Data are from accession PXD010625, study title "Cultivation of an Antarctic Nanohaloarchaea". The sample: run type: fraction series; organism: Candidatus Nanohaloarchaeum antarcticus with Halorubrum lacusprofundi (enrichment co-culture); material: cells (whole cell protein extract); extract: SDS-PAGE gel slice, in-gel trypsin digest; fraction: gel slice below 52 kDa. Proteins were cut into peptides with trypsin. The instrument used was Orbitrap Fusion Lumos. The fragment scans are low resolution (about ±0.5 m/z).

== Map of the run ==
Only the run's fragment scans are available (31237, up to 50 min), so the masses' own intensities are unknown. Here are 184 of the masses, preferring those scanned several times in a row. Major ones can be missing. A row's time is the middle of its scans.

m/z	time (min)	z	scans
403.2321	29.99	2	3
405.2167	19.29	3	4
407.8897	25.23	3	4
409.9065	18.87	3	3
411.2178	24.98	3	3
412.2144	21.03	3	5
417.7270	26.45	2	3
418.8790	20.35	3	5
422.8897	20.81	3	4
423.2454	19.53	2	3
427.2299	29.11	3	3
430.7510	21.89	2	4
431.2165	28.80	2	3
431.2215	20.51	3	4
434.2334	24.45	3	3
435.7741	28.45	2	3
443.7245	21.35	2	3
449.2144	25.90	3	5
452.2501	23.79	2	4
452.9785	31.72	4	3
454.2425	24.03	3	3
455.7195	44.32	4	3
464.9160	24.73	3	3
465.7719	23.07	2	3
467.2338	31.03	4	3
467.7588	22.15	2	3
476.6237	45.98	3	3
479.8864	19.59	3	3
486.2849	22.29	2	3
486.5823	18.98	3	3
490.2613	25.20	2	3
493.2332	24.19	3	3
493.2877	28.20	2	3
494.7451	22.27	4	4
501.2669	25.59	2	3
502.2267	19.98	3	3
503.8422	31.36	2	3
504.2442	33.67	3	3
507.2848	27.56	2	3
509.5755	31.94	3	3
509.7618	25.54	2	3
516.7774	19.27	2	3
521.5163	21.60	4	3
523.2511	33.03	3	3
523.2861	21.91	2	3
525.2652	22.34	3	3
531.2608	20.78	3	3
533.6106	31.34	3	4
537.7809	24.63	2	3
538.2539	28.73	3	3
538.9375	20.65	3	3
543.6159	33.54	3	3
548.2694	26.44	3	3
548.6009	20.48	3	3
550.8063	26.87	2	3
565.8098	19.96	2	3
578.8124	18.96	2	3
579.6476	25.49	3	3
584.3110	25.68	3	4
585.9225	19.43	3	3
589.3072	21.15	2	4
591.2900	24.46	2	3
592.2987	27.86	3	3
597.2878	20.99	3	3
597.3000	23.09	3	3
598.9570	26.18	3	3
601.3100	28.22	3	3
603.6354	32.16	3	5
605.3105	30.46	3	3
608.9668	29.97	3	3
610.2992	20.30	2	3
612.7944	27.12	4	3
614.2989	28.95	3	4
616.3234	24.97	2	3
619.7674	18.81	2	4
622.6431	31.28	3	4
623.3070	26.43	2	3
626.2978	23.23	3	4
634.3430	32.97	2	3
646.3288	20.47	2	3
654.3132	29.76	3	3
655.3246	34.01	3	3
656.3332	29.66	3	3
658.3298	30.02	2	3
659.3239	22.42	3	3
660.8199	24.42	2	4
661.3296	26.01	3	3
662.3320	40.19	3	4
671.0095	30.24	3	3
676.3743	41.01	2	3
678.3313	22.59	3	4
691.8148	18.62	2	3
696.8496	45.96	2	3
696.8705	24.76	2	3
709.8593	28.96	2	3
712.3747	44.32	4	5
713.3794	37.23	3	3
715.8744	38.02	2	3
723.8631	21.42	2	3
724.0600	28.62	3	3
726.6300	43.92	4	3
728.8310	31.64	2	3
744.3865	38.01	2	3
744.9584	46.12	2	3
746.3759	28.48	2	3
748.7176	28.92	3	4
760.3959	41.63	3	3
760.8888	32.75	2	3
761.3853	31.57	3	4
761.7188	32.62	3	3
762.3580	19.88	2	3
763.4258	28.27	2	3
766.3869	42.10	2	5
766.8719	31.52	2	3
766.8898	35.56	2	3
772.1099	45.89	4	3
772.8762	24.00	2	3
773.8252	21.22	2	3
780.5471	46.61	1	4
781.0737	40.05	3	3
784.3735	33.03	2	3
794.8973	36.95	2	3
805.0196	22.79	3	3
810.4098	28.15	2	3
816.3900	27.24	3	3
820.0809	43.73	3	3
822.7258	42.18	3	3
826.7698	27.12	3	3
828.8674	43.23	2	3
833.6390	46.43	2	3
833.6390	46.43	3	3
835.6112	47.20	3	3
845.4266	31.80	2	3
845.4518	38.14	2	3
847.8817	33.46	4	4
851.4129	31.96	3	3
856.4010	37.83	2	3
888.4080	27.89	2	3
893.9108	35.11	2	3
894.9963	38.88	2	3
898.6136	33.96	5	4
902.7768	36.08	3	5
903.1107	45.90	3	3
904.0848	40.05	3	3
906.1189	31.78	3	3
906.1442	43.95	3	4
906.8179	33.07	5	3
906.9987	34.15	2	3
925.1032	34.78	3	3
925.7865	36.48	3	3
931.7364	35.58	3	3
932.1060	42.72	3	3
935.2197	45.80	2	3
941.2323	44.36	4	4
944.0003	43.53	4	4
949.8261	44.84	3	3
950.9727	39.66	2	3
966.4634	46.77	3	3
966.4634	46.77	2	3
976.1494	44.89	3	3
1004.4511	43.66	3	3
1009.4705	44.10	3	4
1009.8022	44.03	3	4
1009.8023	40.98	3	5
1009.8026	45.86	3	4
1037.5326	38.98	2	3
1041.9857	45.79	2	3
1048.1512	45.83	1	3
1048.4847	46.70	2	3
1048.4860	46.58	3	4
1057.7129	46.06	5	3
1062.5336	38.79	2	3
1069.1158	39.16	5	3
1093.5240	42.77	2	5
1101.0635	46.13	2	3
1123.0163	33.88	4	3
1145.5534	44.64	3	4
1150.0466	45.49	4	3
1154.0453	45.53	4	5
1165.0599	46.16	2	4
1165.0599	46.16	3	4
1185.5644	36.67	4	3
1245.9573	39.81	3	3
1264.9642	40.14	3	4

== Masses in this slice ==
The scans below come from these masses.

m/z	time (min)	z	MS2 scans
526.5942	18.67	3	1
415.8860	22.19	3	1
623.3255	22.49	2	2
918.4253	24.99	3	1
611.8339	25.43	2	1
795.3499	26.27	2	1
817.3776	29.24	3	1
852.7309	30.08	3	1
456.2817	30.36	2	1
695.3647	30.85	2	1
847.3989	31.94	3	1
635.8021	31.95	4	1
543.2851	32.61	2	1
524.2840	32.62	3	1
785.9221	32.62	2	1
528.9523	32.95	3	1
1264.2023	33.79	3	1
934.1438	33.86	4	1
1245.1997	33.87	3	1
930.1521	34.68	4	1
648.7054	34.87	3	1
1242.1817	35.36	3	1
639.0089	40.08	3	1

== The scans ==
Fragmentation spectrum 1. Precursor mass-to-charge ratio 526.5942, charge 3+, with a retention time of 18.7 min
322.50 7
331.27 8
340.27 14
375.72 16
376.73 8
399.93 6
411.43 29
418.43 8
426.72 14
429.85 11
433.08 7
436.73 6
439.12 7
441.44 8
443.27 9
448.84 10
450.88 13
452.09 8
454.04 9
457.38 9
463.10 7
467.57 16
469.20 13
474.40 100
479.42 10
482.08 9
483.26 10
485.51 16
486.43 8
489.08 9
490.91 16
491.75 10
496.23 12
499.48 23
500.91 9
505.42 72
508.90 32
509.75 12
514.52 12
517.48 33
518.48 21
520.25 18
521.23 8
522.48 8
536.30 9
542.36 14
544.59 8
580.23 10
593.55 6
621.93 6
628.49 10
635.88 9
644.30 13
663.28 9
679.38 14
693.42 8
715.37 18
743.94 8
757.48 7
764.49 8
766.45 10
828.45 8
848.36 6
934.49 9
Annotated peaks:
644.30 y5+
757.48 y6+ +L
828.45 y7+ +A
542.36 b5+
679.38 b6+ +H
375.72 b7++ +A
411.43 b8++ +A
934.49 b9+ +L
536.30 b10++ +H
593.55 b11++ +N
693.42 b13-H2O++
340.27 b6++ or b3-H2O+
Peptide matches:
* RSNPSHAALHNAM(ox)R 75%
* another sequence or form 25%

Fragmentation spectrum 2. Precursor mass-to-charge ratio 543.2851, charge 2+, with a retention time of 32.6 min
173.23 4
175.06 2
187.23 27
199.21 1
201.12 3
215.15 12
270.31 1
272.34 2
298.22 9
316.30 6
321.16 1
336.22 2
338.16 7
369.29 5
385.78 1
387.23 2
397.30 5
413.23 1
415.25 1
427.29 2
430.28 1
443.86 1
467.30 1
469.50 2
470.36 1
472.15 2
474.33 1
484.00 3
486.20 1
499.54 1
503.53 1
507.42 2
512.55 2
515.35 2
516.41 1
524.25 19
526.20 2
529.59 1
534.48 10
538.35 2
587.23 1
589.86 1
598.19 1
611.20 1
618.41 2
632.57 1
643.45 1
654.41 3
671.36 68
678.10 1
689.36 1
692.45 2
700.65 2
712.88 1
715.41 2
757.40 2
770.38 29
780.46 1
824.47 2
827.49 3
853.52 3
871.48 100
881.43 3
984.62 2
Annotated peaks:
175.06 y1+ +R
338.16 y2+ +Y
524.25 y4+ +GE
671.36 y5+ +F
336.22 y5++
770.38 y6+ +V
871.48 y7+ +T
215.15 b2+ +TL
316.30 b3+ +T
654.41 y5-NH3+
853.52 y7-H2O+
298.22 b3-H2O+
397.30 b4-H2O+
187.23 a2+
534.48 parent-H2O++
Peptide matches:
* TLTVFGEYR 99%

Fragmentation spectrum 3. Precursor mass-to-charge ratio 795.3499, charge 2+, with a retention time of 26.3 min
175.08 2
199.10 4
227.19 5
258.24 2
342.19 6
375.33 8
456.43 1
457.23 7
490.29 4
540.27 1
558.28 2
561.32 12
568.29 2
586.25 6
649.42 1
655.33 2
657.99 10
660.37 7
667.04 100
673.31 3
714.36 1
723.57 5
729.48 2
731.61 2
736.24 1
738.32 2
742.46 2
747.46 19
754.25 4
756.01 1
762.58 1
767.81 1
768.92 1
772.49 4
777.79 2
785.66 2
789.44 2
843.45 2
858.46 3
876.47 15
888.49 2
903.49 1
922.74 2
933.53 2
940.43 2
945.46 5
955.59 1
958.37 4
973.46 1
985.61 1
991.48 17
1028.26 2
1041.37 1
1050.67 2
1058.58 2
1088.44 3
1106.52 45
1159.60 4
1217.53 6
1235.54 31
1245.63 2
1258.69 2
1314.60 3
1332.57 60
Annotated peaks:
375.33 y3+ +AER
490.29 y4+ +D
561.32 y5+ +A
660.37 y6+ +V
747.46 y7+ +S
876.47 y8+ +E
991.48 y9+ +D
1106.52 y10+ +D
1235.54 y11+ +E
1332.57 y12+ +P
667.04 y12++
723.57 y13++ +L
714.36 b7+
843.45 b8+ +E
858.46 y8-H2O+
1088.44 y10-H2O+
1217.53 y11-H2O+
1314.60 y12-H2O+
657.99 y12-H2O++
Peptide matches:
* SGLPEDDESVADAER 99%

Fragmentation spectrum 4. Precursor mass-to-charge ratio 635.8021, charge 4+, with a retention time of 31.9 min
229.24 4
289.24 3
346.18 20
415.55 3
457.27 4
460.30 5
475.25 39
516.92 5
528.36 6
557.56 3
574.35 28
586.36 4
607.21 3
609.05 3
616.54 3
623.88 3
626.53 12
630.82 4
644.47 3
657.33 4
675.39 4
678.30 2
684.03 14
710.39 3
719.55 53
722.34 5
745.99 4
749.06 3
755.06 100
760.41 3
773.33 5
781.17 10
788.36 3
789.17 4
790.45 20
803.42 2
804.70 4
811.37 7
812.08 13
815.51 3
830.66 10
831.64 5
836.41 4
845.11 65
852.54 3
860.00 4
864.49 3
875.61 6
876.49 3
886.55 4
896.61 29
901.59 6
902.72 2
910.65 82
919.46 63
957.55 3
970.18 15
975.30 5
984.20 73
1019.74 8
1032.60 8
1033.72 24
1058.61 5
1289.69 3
Annotated peaks:
289.24 y3+ +GGR
346.18 y4+ +G
475.25 y5+ +E
574.35 y6+ +V
852.54 y8+ +MF
626.53 y11++ +RDQ
684.03 y12++ +D
719.55 y13++ +A
755.06 y14++ +A
811.37 y15++ +L
528.36 b4+
675.39 b5+ +F
790.45 b6+ +D
919.46 b7+ +E
460.30 b7++
1032.60 b8+ +L
516.92 b8++
1289.69 b11+ +AAD
781.17 b13++ +RD
845.11 b14++ +Q
910.65 b15++ +M
984.20 b16++ +F
1033.72 b17++ +V
457.27 y5-H2O+
Peptide matches:
* IREEFDELAADRDQMFVEGGGR 99%

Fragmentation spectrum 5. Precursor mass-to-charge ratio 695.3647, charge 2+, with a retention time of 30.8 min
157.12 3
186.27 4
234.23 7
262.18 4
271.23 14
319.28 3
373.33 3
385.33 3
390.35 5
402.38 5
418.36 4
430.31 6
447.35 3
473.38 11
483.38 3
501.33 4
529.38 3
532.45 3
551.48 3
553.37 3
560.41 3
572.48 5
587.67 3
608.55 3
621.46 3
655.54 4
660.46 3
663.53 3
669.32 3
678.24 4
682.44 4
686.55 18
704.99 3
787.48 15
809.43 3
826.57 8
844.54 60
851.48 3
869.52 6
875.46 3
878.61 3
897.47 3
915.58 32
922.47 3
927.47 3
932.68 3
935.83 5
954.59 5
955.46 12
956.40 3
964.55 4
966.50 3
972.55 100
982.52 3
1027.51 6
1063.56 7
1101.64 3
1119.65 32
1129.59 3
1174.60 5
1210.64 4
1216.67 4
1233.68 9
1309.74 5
Annotated peaks:
402.38 y3+ +NLR
473.38 y4+ +A
572.48 y5+ +V
787.48 y7+ +TN
844.54 y8+ +G
915.58 y9+ +A
972.55 y10+ +G
1119.65 y11+ +F
560.41 y11++
1233.68 y12+ +N
271.23 b3+ +GVN
418.36 b4+ +F
826.57 y8-H2O+
897.47 y9-H2O+
954.59 y10-H2O+
955.46 y10-NH3+
1101.64 y11-H2O+
1216.67 y12-NH3+
529.38 b6-NH3+
390.35 a4+
447.35 a5+
956.40 y10-NH3+ isotope
Peptide matches:
* GVNFGAGTNVANLR 99%

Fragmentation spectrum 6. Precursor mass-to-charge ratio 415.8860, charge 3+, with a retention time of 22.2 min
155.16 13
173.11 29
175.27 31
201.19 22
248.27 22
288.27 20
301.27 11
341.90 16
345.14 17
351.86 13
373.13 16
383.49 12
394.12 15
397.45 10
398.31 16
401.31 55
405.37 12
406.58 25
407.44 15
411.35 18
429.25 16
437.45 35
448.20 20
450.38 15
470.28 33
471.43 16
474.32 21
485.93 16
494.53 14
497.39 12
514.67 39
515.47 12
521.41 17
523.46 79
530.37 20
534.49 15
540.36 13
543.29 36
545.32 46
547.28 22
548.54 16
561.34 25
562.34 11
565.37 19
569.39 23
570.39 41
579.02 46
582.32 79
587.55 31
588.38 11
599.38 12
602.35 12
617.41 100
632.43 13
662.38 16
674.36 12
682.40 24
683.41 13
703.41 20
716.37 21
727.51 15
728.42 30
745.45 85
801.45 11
Annotated peaks:
175.27 y1+ +R
288.27 y2+ +I
401.31 y3+ +I
530.37 y4+ +E
617.41 y5+ +S
745.45 y6+ +Q
437.45 y7++ +K
523.46 y9++ +GD
373.13 b4+
716.37 b7+ +KQS
173.11 a2+
345.14 a4+
201.19 b2+ or y3++
Peptide matches:
* AEGDKQSEIIR 99%

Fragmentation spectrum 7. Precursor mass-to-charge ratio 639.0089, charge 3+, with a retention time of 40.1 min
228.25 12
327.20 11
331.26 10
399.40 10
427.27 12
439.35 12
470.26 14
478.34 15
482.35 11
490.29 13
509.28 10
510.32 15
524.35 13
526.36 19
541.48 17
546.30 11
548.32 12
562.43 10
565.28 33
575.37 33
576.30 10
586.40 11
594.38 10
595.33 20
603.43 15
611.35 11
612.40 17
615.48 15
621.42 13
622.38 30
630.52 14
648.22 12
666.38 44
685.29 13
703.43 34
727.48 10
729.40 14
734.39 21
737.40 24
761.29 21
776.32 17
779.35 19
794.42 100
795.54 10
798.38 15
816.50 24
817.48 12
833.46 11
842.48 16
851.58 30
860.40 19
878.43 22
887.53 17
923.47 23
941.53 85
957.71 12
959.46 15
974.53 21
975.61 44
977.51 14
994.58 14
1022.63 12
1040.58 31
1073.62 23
Annotated peaks:
575.37 y5+
703.43 y6+ +Q
816.50 y7+ +L
887.53 y8+ +A
974.53 y9+ +S
1073.62 y10+ +V
737.40 y14++
794.42 y15++ +D
228.25 b3+ +GGL
327.20 b4+ +V
729.40 b8+
842.48 b9+ +L
941.53 b10+ +V
923.47 b10-H2O+
541.48 b12-H2O++
576.30 y5+ isotope
817.48 y7+ isotope
Peptide matches:
* GGLVDTDALVSALQTEGIR 98%

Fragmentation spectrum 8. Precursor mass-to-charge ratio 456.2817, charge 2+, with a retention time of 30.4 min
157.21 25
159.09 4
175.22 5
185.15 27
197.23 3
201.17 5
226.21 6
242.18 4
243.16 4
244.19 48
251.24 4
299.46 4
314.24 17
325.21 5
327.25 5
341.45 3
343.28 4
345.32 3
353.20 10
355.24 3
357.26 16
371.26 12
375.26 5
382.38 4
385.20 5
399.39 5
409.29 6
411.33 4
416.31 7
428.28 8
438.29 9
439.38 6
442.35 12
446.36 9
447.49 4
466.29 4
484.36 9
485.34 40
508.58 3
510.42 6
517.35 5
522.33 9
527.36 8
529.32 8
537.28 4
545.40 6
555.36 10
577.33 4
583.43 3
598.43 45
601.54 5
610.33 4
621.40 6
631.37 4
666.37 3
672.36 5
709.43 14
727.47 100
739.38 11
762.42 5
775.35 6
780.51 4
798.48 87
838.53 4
Annotated peaks:
244.19 y2+ +PK
357.26 y3+ +L
428.28 y4+ +A
485.34 y5+ +G
598.43 y6+ +L
727.47 y7+ +E
798.48 y8+ +A
185.15 b2+ +LA
314.24 b3+ +E
484.36 b5+ +LG
555.36 b6+ +A
226.21 y2-H2O+
411.33 y4-NH3+
709.43 y7-H2O+
780.51 y8-H2O+
409.29 b4-H2O+
466.29 b5-H2O+
537.28 b6-H2O+
157.21 a2+
527.36 a6+
Peptide matches:
* LAELGALPK 99%

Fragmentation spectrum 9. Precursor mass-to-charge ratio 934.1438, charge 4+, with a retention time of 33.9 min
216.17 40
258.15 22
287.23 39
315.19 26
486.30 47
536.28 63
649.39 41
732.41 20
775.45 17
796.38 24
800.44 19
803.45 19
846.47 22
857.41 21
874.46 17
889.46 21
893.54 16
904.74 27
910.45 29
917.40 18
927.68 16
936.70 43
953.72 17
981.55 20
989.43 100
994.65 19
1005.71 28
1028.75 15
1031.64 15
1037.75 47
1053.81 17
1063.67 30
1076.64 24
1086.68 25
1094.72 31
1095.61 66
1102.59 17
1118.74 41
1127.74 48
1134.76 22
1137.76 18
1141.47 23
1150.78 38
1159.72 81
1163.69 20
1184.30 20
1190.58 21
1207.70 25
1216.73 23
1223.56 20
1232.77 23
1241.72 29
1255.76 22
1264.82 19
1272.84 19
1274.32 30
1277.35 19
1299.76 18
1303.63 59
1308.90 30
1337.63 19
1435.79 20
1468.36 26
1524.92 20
Annotated peaks:
536.28 y5+
649.39 y6+ +I
796.38 y7+ +M(ox)
910.45 y8+ +N
981.55 y9+ +A
1095.61 y10+ +N
936.70 y17++
1037.75 y19++ +SD
1094.72 y20++ +D
1159.72 y21++ +E
216.17 b3+ +SAG
315.19 b4+ +V
800.44 b8+
857.41 b9+ +G
1303.63 b13+
874.46 b17++
1255.76 b24++
1264.82 y23-H2O++
927.68 y25+++ or y17-H2O++
Peptide matches:
* SAGVPC(cam)LDGPYADIEDSDGFRESAENANM(ox)IGC(cam)DGK 99%

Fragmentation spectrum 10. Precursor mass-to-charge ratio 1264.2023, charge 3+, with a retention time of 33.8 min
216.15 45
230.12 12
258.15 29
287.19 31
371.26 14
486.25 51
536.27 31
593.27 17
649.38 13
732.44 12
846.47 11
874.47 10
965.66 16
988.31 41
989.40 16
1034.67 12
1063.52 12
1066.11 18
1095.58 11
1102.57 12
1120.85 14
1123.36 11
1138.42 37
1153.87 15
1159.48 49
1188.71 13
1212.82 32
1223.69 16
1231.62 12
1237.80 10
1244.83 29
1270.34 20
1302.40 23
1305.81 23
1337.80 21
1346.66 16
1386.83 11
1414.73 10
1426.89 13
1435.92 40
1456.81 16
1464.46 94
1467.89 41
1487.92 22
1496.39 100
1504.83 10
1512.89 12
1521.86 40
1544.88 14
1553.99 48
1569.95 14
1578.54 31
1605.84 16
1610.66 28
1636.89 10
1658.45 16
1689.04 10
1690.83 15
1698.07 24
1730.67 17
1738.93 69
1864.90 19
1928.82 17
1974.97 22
Annotated peaks:
536.27 y5+
649.38 y6+ +I
1095.58 y10+
1928.82 y17+
1066.11 y19++ +SD
1123.36 y20++ +D
1244.83 y22++ +IE
1302.40 y23++ +D
1337.80 y24++ +A
1467.89 y26++ +PY
1496.39 y27++ +G
1553.99 y28++ +D
1610.66 y29++ +L
1738.93 y31++ +PC(cam)
1159.48 y31+++
216.15 b3+ +SAG
874.47 b17++
Peptide matches:
* SAGVPC(cam)LDGPYADIEDSDGFRE(cam)SAENANM(ox)IGC(cam)DGK 15%
* SAGVPC(cam)LDGPYADIEDSDGFRESAE(cam)NANM(ox)IGC(cam)DGK 15%
* SAGVPC(cam)LDGPYADIEDSDGFRESAENANM(ox)IGC(cam)D(cam)GK 5%
* another sequence or form 65%

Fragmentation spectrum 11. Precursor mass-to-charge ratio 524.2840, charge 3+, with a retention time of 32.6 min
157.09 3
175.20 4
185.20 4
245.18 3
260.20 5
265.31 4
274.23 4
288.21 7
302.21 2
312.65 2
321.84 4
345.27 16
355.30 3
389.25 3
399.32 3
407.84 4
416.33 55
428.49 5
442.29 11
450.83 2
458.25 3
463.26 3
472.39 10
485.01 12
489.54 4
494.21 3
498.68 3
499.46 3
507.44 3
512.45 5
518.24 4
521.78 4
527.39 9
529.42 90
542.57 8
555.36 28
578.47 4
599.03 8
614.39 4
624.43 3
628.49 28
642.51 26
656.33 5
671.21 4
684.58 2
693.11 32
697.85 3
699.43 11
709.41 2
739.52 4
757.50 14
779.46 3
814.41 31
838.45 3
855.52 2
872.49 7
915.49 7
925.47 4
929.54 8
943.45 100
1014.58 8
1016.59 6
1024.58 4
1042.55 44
Annotated peaks:
175.20 y1+ +R
274.23 y2+ +V
345.27 y3+ +A
416.33 y4+ +A
529.42 y5+ +L
628.49 y6+ +V
757.50 y7+ +E
872.49 y8+ +D
929.54 y9+ +G
1016.59 y10+ +S
288.21 b2+ +RM
442.29 b4+ +PG
555.36 b5+ +L
699.43 b7+ +SG
814.41 b8+ +D
407.84 b8++
943.45 b9+ +E
472.39 b9++
1042.55 b10+ +V
521.78 b10++
578.47 b11++ +L
739.52 y7-H2O+
855.52 y8-NH3+
624.43 b6-H2O+
925.47 b9-H2O+
1024.58 b10-H2O+
260.20 a2+
527.39 a5+
642.51 y13++ or b6+
Peptide matches:
* RMPGLSGDEVLAAVR 99%

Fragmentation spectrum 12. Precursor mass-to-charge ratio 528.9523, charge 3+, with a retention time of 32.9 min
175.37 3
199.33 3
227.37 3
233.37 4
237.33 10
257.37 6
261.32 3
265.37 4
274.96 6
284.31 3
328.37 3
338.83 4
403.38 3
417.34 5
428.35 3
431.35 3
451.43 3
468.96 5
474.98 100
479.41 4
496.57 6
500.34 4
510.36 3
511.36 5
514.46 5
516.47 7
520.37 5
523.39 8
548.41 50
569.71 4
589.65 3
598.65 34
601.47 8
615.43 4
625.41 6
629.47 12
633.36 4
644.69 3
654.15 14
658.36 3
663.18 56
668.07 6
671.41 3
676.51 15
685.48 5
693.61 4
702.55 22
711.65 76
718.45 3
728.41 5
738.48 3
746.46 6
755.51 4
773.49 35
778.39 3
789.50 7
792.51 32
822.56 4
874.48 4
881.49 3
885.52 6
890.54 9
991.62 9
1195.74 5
Annotated peaks:
451.43 y3+ +YLR
548.41 y4+ +P
676.51 y5+ +K
789.50 y6+ +L
890.54 y7+ +T
991.62 y8+ +T
496.57 y8++
1195.74 y10+ +GF
598.65 y10++
663.18 y11++ +E
711.65 y12++ +P
474.98 y12+++
654.15 y11-H2O++
702.55 y12-H2O++
778.39 b7-H2O+
Peptide matches:
* YPEGFTTLKPYLR 99%

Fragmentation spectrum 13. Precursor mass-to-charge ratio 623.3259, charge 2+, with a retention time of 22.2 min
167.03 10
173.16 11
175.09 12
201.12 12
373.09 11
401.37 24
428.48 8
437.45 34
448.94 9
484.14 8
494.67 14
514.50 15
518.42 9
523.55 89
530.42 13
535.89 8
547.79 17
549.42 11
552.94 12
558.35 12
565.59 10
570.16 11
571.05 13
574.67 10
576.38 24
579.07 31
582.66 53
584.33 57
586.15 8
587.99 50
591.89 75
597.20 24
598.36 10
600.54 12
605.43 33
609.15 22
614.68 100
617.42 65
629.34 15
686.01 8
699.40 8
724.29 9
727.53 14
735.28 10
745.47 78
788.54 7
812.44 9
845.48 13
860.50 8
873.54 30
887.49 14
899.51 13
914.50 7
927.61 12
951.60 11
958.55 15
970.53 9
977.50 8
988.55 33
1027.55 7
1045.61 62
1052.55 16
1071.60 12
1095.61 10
The same neutral mass as scan 6, at another charge and at about the same time. Recurring here: scan 6's b4+, y1+, y3+, y4+, y5+, y6+, y7++ and y9++.
Annotated peaks:
175.09 y1+ +R
401.37 y3+ +II
530.42 y4+ +E
617.42 y5+ +S
745.47 y6+ +Q
873.54 y7+ +K
437.45 y7++
988.55 y8+ +D
1045.61 y9+ +G
523.55 y9++
587.99 y10++ +E
201.12 b2+ +AE
373.09 b4+ +GD
629.34 b6+ +KQ
845.48 b8+ +SE
958.55 b9+ +I
1071.60 b10+ +I
428.48 y7-H2O++
970.53 y8-H2O+
1027.55 y9-H2O+
484.14 b5-NH3+
699.40 b7-NH3+
173.16 a2+
614.68 parent-H2O++
Peptide matches:
* AEGDKQSEIIR 99%

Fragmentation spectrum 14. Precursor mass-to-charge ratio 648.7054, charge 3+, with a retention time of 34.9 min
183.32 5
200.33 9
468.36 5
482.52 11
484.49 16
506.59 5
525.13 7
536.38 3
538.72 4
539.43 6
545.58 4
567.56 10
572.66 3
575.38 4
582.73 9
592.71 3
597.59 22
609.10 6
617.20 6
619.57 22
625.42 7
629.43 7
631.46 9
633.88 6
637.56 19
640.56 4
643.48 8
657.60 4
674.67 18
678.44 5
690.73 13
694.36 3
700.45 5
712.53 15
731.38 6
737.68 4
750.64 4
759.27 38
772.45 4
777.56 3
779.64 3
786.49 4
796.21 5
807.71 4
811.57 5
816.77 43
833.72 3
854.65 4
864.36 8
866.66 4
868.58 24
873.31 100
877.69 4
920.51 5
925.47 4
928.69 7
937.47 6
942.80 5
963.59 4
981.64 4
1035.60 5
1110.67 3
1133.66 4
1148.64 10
Annotated peaks:
484.49 y4+
597.59 y5+ +L
712.53 y6+ +D
811.57 y7+ +V
868.58 y8+ +G
981.64 y9+ +I
690.73 y12++ +LRE
759.27 y13++ +H
816.77 y14++ +D
873.31 y15++ +L
582.73 y15+++
200.33 b2+ +AQ
678.44 b6+
963.59 b8+ +RE
1133.66 b10+ +IG
567.56 b10++
617.20 b11++ +V
674.67 b12++ +D
779.64 b14++ +LP
482.52 b8++ or y9-H2O++
Peptide matches:
* AQLDHLREIGVDLPIVR 99%

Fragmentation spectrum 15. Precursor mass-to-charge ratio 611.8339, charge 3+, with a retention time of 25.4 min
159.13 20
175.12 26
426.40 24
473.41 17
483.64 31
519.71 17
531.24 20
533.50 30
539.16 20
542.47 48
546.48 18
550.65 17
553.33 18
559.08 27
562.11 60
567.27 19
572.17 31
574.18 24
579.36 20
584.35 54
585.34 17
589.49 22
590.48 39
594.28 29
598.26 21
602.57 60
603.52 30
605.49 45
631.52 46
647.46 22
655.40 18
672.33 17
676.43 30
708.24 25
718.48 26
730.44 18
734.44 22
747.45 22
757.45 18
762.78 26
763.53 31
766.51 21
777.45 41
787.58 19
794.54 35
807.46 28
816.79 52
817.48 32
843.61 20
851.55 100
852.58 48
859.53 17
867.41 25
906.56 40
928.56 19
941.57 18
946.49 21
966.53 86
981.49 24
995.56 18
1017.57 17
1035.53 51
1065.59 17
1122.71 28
Annotated peaks: none made
Peptide matches: unassigned

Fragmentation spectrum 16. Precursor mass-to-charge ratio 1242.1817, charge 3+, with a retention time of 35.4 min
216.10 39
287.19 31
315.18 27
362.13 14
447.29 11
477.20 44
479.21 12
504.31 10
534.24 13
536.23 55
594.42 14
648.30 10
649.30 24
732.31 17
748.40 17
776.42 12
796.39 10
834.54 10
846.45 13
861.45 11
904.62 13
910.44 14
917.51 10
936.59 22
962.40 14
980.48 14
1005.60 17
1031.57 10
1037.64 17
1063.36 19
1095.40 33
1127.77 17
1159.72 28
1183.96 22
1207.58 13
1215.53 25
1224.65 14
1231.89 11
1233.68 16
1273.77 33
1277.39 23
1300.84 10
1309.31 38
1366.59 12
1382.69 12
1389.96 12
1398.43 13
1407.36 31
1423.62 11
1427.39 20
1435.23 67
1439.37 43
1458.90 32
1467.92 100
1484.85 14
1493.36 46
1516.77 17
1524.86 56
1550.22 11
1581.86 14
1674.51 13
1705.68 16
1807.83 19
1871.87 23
Against scan 9, this peptide measures about 9.02 Da lighter. The peaks in common include scan 9's y5+, y6+, y7+, y8+, y10+, y17++, y19++ and y21++.
Annotated peaks:
479.21 y4+
536.23 y5+ +G
649.30 y6+ +I
796.39 y7+ +M(ox)
910.44 y8+ +N
1095.40 y10+ +NA
1224.65 y11+ +E
1382.69 y13+ +SA
834.54 y15++ +RE
1871.87 y17+ +GF
936.59 y17++
1037.64 y19++ +SD
1159.72 y21++ +ED
1273.77 y23++ +DI
1309.31 y24++ +A
1439.37 y26++ +PY
1467.92 y27++ +G
1524.86 y28++ +D
1581.86 y29++ +L
1705.68 y31++ +PC(triox)
216.10 b3+ +SAG
315.18 b4+ +V
1215.53 b23++
287.19 a4+
648.30 a7+ or y12++
Peptide matches:
* SAGVPC(triox)LDGPYADIEDSDGFRESAENANM(ox)IGC(cam)DGK 85%
* another sequence or form 15%

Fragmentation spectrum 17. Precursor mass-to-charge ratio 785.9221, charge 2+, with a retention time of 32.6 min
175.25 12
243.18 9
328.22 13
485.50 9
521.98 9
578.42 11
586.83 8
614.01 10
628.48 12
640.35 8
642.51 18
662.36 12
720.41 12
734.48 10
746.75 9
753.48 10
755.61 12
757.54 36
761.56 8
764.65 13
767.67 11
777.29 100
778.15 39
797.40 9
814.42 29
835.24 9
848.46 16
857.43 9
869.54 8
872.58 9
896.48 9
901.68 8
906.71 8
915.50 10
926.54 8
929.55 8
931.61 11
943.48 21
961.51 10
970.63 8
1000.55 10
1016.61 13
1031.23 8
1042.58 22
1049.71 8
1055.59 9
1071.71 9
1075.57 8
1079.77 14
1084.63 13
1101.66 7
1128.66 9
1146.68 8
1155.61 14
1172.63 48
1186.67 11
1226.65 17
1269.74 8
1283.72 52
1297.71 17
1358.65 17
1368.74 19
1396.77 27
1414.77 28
The same neutral mass as scan 11, at another charge and at about the same time. Shared peaks include that scan's b10++, b11++, y1+, y6+, y7+, y8+, y9+ and y10+.
Annotated peaks:
175.25 y1+ +R
628.48 y6+
757.54 y7+ +E
872.58 y8+ +D
929.55 y9+ +G
1016.61 y10+ +S
1186.67 y12+ +GL
1283.72 y13+ +P
1414.77 y14+ +M
814.42 b8+
943.48 b9+ +E
1042.58 b10+ +V
521.98 b10++
1155.61 b11+ +L
578.42 b11++
1226.65 b12+ +A
614.01 b12++
1297.71 b13+ +A
1396.77 b14+ +V
328.22 y3-NH3+
797.40 b8-NH3+
926.54 b9-NH3+
640.35 b13-H2O++
915.50 a9+
1269.74 a13+
1368.74 a14+
642.51 b6+ or y13++
777.29 parent-H2O++
Peptide matches:
* RMPGLSGDEVLAAVR 99%

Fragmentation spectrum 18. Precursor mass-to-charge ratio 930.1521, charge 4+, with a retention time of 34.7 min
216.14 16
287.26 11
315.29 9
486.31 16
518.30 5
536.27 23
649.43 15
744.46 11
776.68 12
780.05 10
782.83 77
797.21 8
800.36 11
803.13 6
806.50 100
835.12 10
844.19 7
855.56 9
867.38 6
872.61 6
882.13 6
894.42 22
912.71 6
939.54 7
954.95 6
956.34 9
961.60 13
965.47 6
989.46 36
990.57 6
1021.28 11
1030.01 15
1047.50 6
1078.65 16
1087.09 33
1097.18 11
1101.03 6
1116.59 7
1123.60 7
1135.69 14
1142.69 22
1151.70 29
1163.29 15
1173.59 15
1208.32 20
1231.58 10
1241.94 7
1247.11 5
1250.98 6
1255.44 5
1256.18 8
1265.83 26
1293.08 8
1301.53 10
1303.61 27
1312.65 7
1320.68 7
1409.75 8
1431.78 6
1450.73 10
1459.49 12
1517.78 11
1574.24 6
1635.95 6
Compared with scan 9, the neutral mass is about 15.97 Da lighter. The peaks in common include that scan's b3+, b4+, b8+, b13+, b24++, y5+ and y6+. Moved by the same mass, divided by the ion's charge: that scan's y8+ to 894.42, y9+ to 965.47, y20++ to 1087.09, y21++ to 1151.70.
Annotated peaks:
536.27 y5+
649.43 y6+ +I
894.42 y8+ +NM
965.47 y9+ +A
1087.09 y20++
1151.70 y21++ +E
1208.32 y22++ +I
1265.83 y23++ +D
844.19 y23+++
1301.53 y24++ +A
1459.49 y27++ +GPY
216.14 b3+ +SAG
315.29 b4+ +V
800.36 b8+
1303.61 b13+
1255.44 b24++
518.30 y5-H2O+
1142.69 y21-H2O++
1450.73 y27-H2O++
287.26 a4+
Peptide matches:
* SAGVPC(cam)LDGPYADIEDSDGFRESAENANMIGC(cam)DGK 90%

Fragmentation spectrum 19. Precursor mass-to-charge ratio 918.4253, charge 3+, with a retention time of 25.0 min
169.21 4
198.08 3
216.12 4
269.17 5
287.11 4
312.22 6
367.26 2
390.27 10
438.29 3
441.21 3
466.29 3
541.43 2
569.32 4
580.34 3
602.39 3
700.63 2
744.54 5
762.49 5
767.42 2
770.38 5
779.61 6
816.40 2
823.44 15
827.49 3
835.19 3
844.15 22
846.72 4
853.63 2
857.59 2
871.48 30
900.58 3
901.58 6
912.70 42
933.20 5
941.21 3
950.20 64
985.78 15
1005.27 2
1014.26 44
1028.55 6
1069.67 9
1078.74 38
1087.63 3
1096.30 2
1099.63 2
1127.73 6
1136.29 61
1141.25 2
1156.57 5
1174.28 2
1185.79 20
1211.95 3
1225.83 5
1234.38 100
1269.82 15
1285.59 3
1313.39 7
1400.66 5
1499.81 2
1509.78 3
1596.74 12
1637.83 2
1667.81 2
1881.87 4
Annotated peaks:
390.27 y3+ +SQR
602.39 y5+ +PD
770.38 y7+ +PA
871.48 y8+ +T
1087.63 y10+ +TD
700.63 y13++ +GRV
779.61 y15++ +SA
844.15 y16++ +E
901.58 y17++ +D
950.20 y18++ +P
985.78 y19++ +A
1014.26 y20++ +G
1078.74 y21++ +E
1136.29 y22++ +D
1185.79 y23++ +V
1234.38 y24++ +P
823.44 y24+++
1269.82 y25++ +A
1313.39 y26++ +S
216.12 b2+ +QS
287.11 b3+ +A
1881.87 y18-NH3+
198.08 b2-H2O+
269.17 b3-H2O+
367.26 b4-NH3+
466.29 b5-NH3+
580.34 b6-H2O+
767.42 b8-NH3+
827.49 a9+
1069.67 y21-H2O++ or y10-H2O+
912.70 parent-H2O+++
Peptide matches:
* QSAPVDEGAPDESAGRVTDTPAPDSQR 99%

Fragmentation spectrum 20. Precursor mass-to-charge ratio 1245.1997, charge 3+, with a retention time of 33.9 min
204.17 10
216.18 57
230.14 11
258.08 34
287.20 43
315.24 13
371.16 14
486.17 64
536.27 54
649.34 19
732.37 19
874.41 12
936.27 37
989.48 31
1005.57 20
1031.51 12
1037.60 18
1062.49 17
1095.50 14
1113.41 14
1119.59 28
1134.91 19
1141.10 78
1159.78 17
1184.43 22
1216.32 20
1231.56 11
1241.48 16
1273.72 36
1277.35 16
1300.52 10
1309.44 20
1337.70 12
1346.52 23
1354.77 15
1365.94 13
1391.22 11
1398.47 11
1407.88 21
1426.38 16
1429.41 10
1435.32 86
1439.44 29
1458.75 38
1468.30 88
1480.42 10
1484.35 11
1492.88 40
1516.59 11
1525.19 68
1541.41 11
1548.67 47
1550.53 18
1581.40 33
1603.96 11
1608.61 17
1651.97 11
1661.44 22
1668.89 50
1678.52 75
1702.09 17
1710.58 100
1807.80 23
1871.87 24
Same neutral mass as scan 9, in a different charge state and at about the same time. The peaks in common include scan 9's b4+, b17++, y5+, y6+, y10+, y17++, y19++ and y21++.
Annotated peaks:
204.17 y2+ +GK
536.27 y5+ +GC(cam)D
649.34 y6+ +I
1095.50 y10+
1871.87 y17+
936.27 y17++
1037.60 y19++ +SD
1159.78 y21++ +ED
1273.72 y23++ +DI
1309.44 y24++ +A
1439.44 y26++ +PY
1525.19 y28++ +DG
1581.40 y29++ +L
1710.58 y31++ +PC(cam)
216.18 b3+ +SAG
315.24 b4+ +V
874.41 b17++
1458.75 y27-H2O++
1216.32 y22++ or y34+++
Peptide matches:
* SAGVPC(cam)LDGPYADIEDSDGFRESAENANM(ox)IGC(cam)DGK 90%

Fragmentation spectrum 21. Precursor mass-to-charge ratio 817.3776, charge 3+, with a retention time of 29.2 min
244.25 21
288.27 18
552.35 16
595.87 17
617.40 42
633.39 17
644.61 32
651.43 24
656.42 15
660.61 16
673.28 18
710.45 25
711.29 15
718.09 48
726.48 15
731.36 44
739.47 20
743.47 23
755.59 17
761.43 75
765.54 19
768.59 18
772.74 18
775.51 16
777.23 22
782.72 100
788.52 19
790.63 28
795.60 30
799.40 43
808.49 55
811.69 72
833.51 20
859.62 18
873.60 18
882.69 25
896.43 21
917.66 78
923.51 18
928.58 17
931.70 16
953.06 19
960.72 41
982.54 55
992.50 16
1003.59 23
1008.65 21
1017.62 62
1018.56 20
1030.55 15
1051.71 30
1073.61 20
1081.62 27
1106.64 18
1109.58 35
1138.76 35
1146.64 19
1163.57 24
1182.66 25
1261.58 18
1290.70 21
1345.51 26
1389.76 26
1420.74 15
Annotated peaks:
617.40 y5+
833.51 y7+ +TD
1106.64 y9+ +SW
1163.57 y10+ +G
718.09 y12++ +RD
775.51 y13++ +D
882.69 y15++ +TL
960.72 y17++ +GV
731.36 y19+++ +RD
788.52 b8+
644.61 b12++
917.66 b17++
953.06 b18++ +A
1017.62 b19++ +E
1138.76 b21++ +LE
1008.65 b19-H2O++
811.69 parent-H2O+++
Peptide matches:
* GSDRDGVTLDRDGSWTDAELER 99%

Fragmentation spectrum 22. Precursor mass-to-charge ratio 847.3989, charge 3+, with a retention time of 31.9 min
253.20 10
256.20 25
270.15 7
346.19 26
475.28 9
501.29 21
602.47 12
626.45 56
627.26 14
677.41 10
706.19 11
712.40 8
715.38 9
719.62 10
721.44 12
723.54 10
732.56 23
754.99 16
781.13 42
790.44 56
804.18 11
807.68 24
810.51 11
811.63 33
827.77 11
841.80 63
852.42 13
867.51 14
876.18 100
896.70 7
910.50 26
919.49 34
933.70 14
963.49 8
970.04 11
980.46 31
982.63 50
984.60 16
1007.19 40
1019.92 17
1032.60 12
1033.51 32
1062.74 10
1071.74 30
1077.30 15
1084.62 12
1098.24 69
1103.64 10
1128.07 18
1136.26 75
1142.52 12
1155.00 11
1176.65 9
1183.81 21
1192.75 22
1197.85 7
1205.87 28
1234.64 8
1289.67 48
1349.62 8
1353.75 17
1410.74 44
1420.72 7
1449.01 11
Same neutral mass as scan 4, in a different charge state and at about the same time. The peaks in common include that scan's b17++, y4+, y5+, y8+, y11++, y13++, y14++ and y15++.
Annotated peaks:
346.19 y4+
475.28 y5+ +E
721.44 y7+ +FV
852.42 y8+ +M
980.46 y9+ +Q
626.45 y11++ +RD
719.62 y13++ +AD
754.99 y14++ +A
811.63 y15++ +L
876.18 y16++ +E
933.70 y17++ +D
1007.19 y18++ +F
1071.74 y19++ +E
1136.26 y20++ +E
270.15 b2+ +IR
790.44 b6+
919.49 b7+ +E
1032.60 b8+ +L
1103.64 b9+ +A
1289.67 b11+ +AD
723.54 b12++ +R
781.13 b13++ +D
910.50 b15++ +QM
1033.51 b17++ +FV
1098.24 b18++ +E
732.56 b18+++
1155.00 b20++ +GG
1183.81 b21++ +G
963.49 y9-NH3+
1234.64 y11-NH3+
1349.62 y12-NH3+
1420.72 y13-NH3+
1062.74 y19-H2O++
253.20 b2-NH3+
841.80 parent-H2O+++
Peptide matches:
* IREEFDELAADRDQMFVEGGGR 99%

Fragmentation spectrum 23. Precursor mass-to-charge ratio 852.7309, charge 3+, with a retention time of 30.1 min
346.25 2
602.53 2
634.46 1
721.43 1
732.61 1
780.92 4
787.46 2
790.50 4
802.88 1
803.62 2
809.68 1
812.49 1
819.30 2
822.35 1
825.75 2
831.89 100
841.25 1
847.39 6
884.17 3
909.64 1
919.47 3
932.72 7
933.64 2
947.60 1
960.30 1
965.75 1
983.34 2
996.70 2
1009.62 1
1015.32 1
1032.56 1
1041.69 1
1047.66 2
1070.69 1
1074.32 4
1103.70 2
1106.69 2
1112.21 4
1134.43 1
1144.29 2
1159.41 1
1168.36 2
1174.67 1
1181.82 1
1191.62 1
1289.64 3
Relative to scan 4, this peptide measures about 15.99 Da heavier. Shared peaks include scan 4's b6+, b7+, b11+ and b13++.
Annotated peaks:
884.17 y16++
1144.29 y20++
790.50 b6+
919.47 b7+ +E
1103.70 b9+ +LA
1289.64 b11+ +AD
780.92 b13++ +RD
932.72 y17-H2O++
Peptide matches:
* IREEFDELAADRDQM(ox)FVEGGGR 99%

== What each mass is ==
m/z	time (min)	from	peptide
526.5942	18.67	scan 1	RSNPSHAALHNAM(ox)R (uncertain)
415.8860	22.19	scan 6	AEGDKQSEIIR
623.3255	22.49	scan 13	AEGDKQSEIIR
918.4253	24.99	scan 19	QSAPVDEGAPDESAGRVTDTPAPDSQR
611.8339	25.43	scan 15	unknown
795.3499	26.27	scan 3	SGLPEDDESVADAER
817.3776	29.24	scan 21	GSDRDGVTLDRDGSWTDAELER
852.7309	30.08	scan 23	IREEFDELAADRDQM(ox)FVEGGGR
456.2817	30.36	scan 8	LAELGALPK
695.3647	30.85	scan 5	GVNFGAGTNVANLR
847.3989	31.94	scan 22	IREEFDELAADRDQMFVEGGGR
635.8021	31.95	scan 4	IREEFDELAADRDQMFVEGGGR
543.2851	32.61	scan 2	TLTVFGEYR
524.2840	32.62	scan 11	RMPGLSGDEVLAAVR
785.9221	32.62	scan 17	RMPGLSGDEVLAAVR
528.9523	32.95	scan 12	YPEGFTTLKPYLR
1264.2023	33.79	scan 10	SAGVPC(cam)LDGPYADIEDSDGFRE(cam)SAENANM(ox)IGC(cam)DGK (only a guess)
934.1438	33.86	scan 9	SAGVPC(cam)LDGPYADIEDSDGFRESAENANM(ox)IGC(cam)DGK
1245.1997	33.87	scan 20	SAGVPC(cam)LDGPYADIEDSDGFRESAENANM(ox)IGC(cam)DGK
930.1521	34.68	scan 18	SAGVPC(cam)LDGPYADIEDSDGFRESAENANMIGC(cam)DGK
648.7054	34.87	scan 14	AQLDHLREIGVDLPIVR
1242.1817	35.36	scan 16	SAGVPC(triox)LDGPYADIEDSDGFRESAENANM(ox)IGC(cam)DGK
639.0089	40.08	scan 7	GGLVDTDALVSALQTEGIR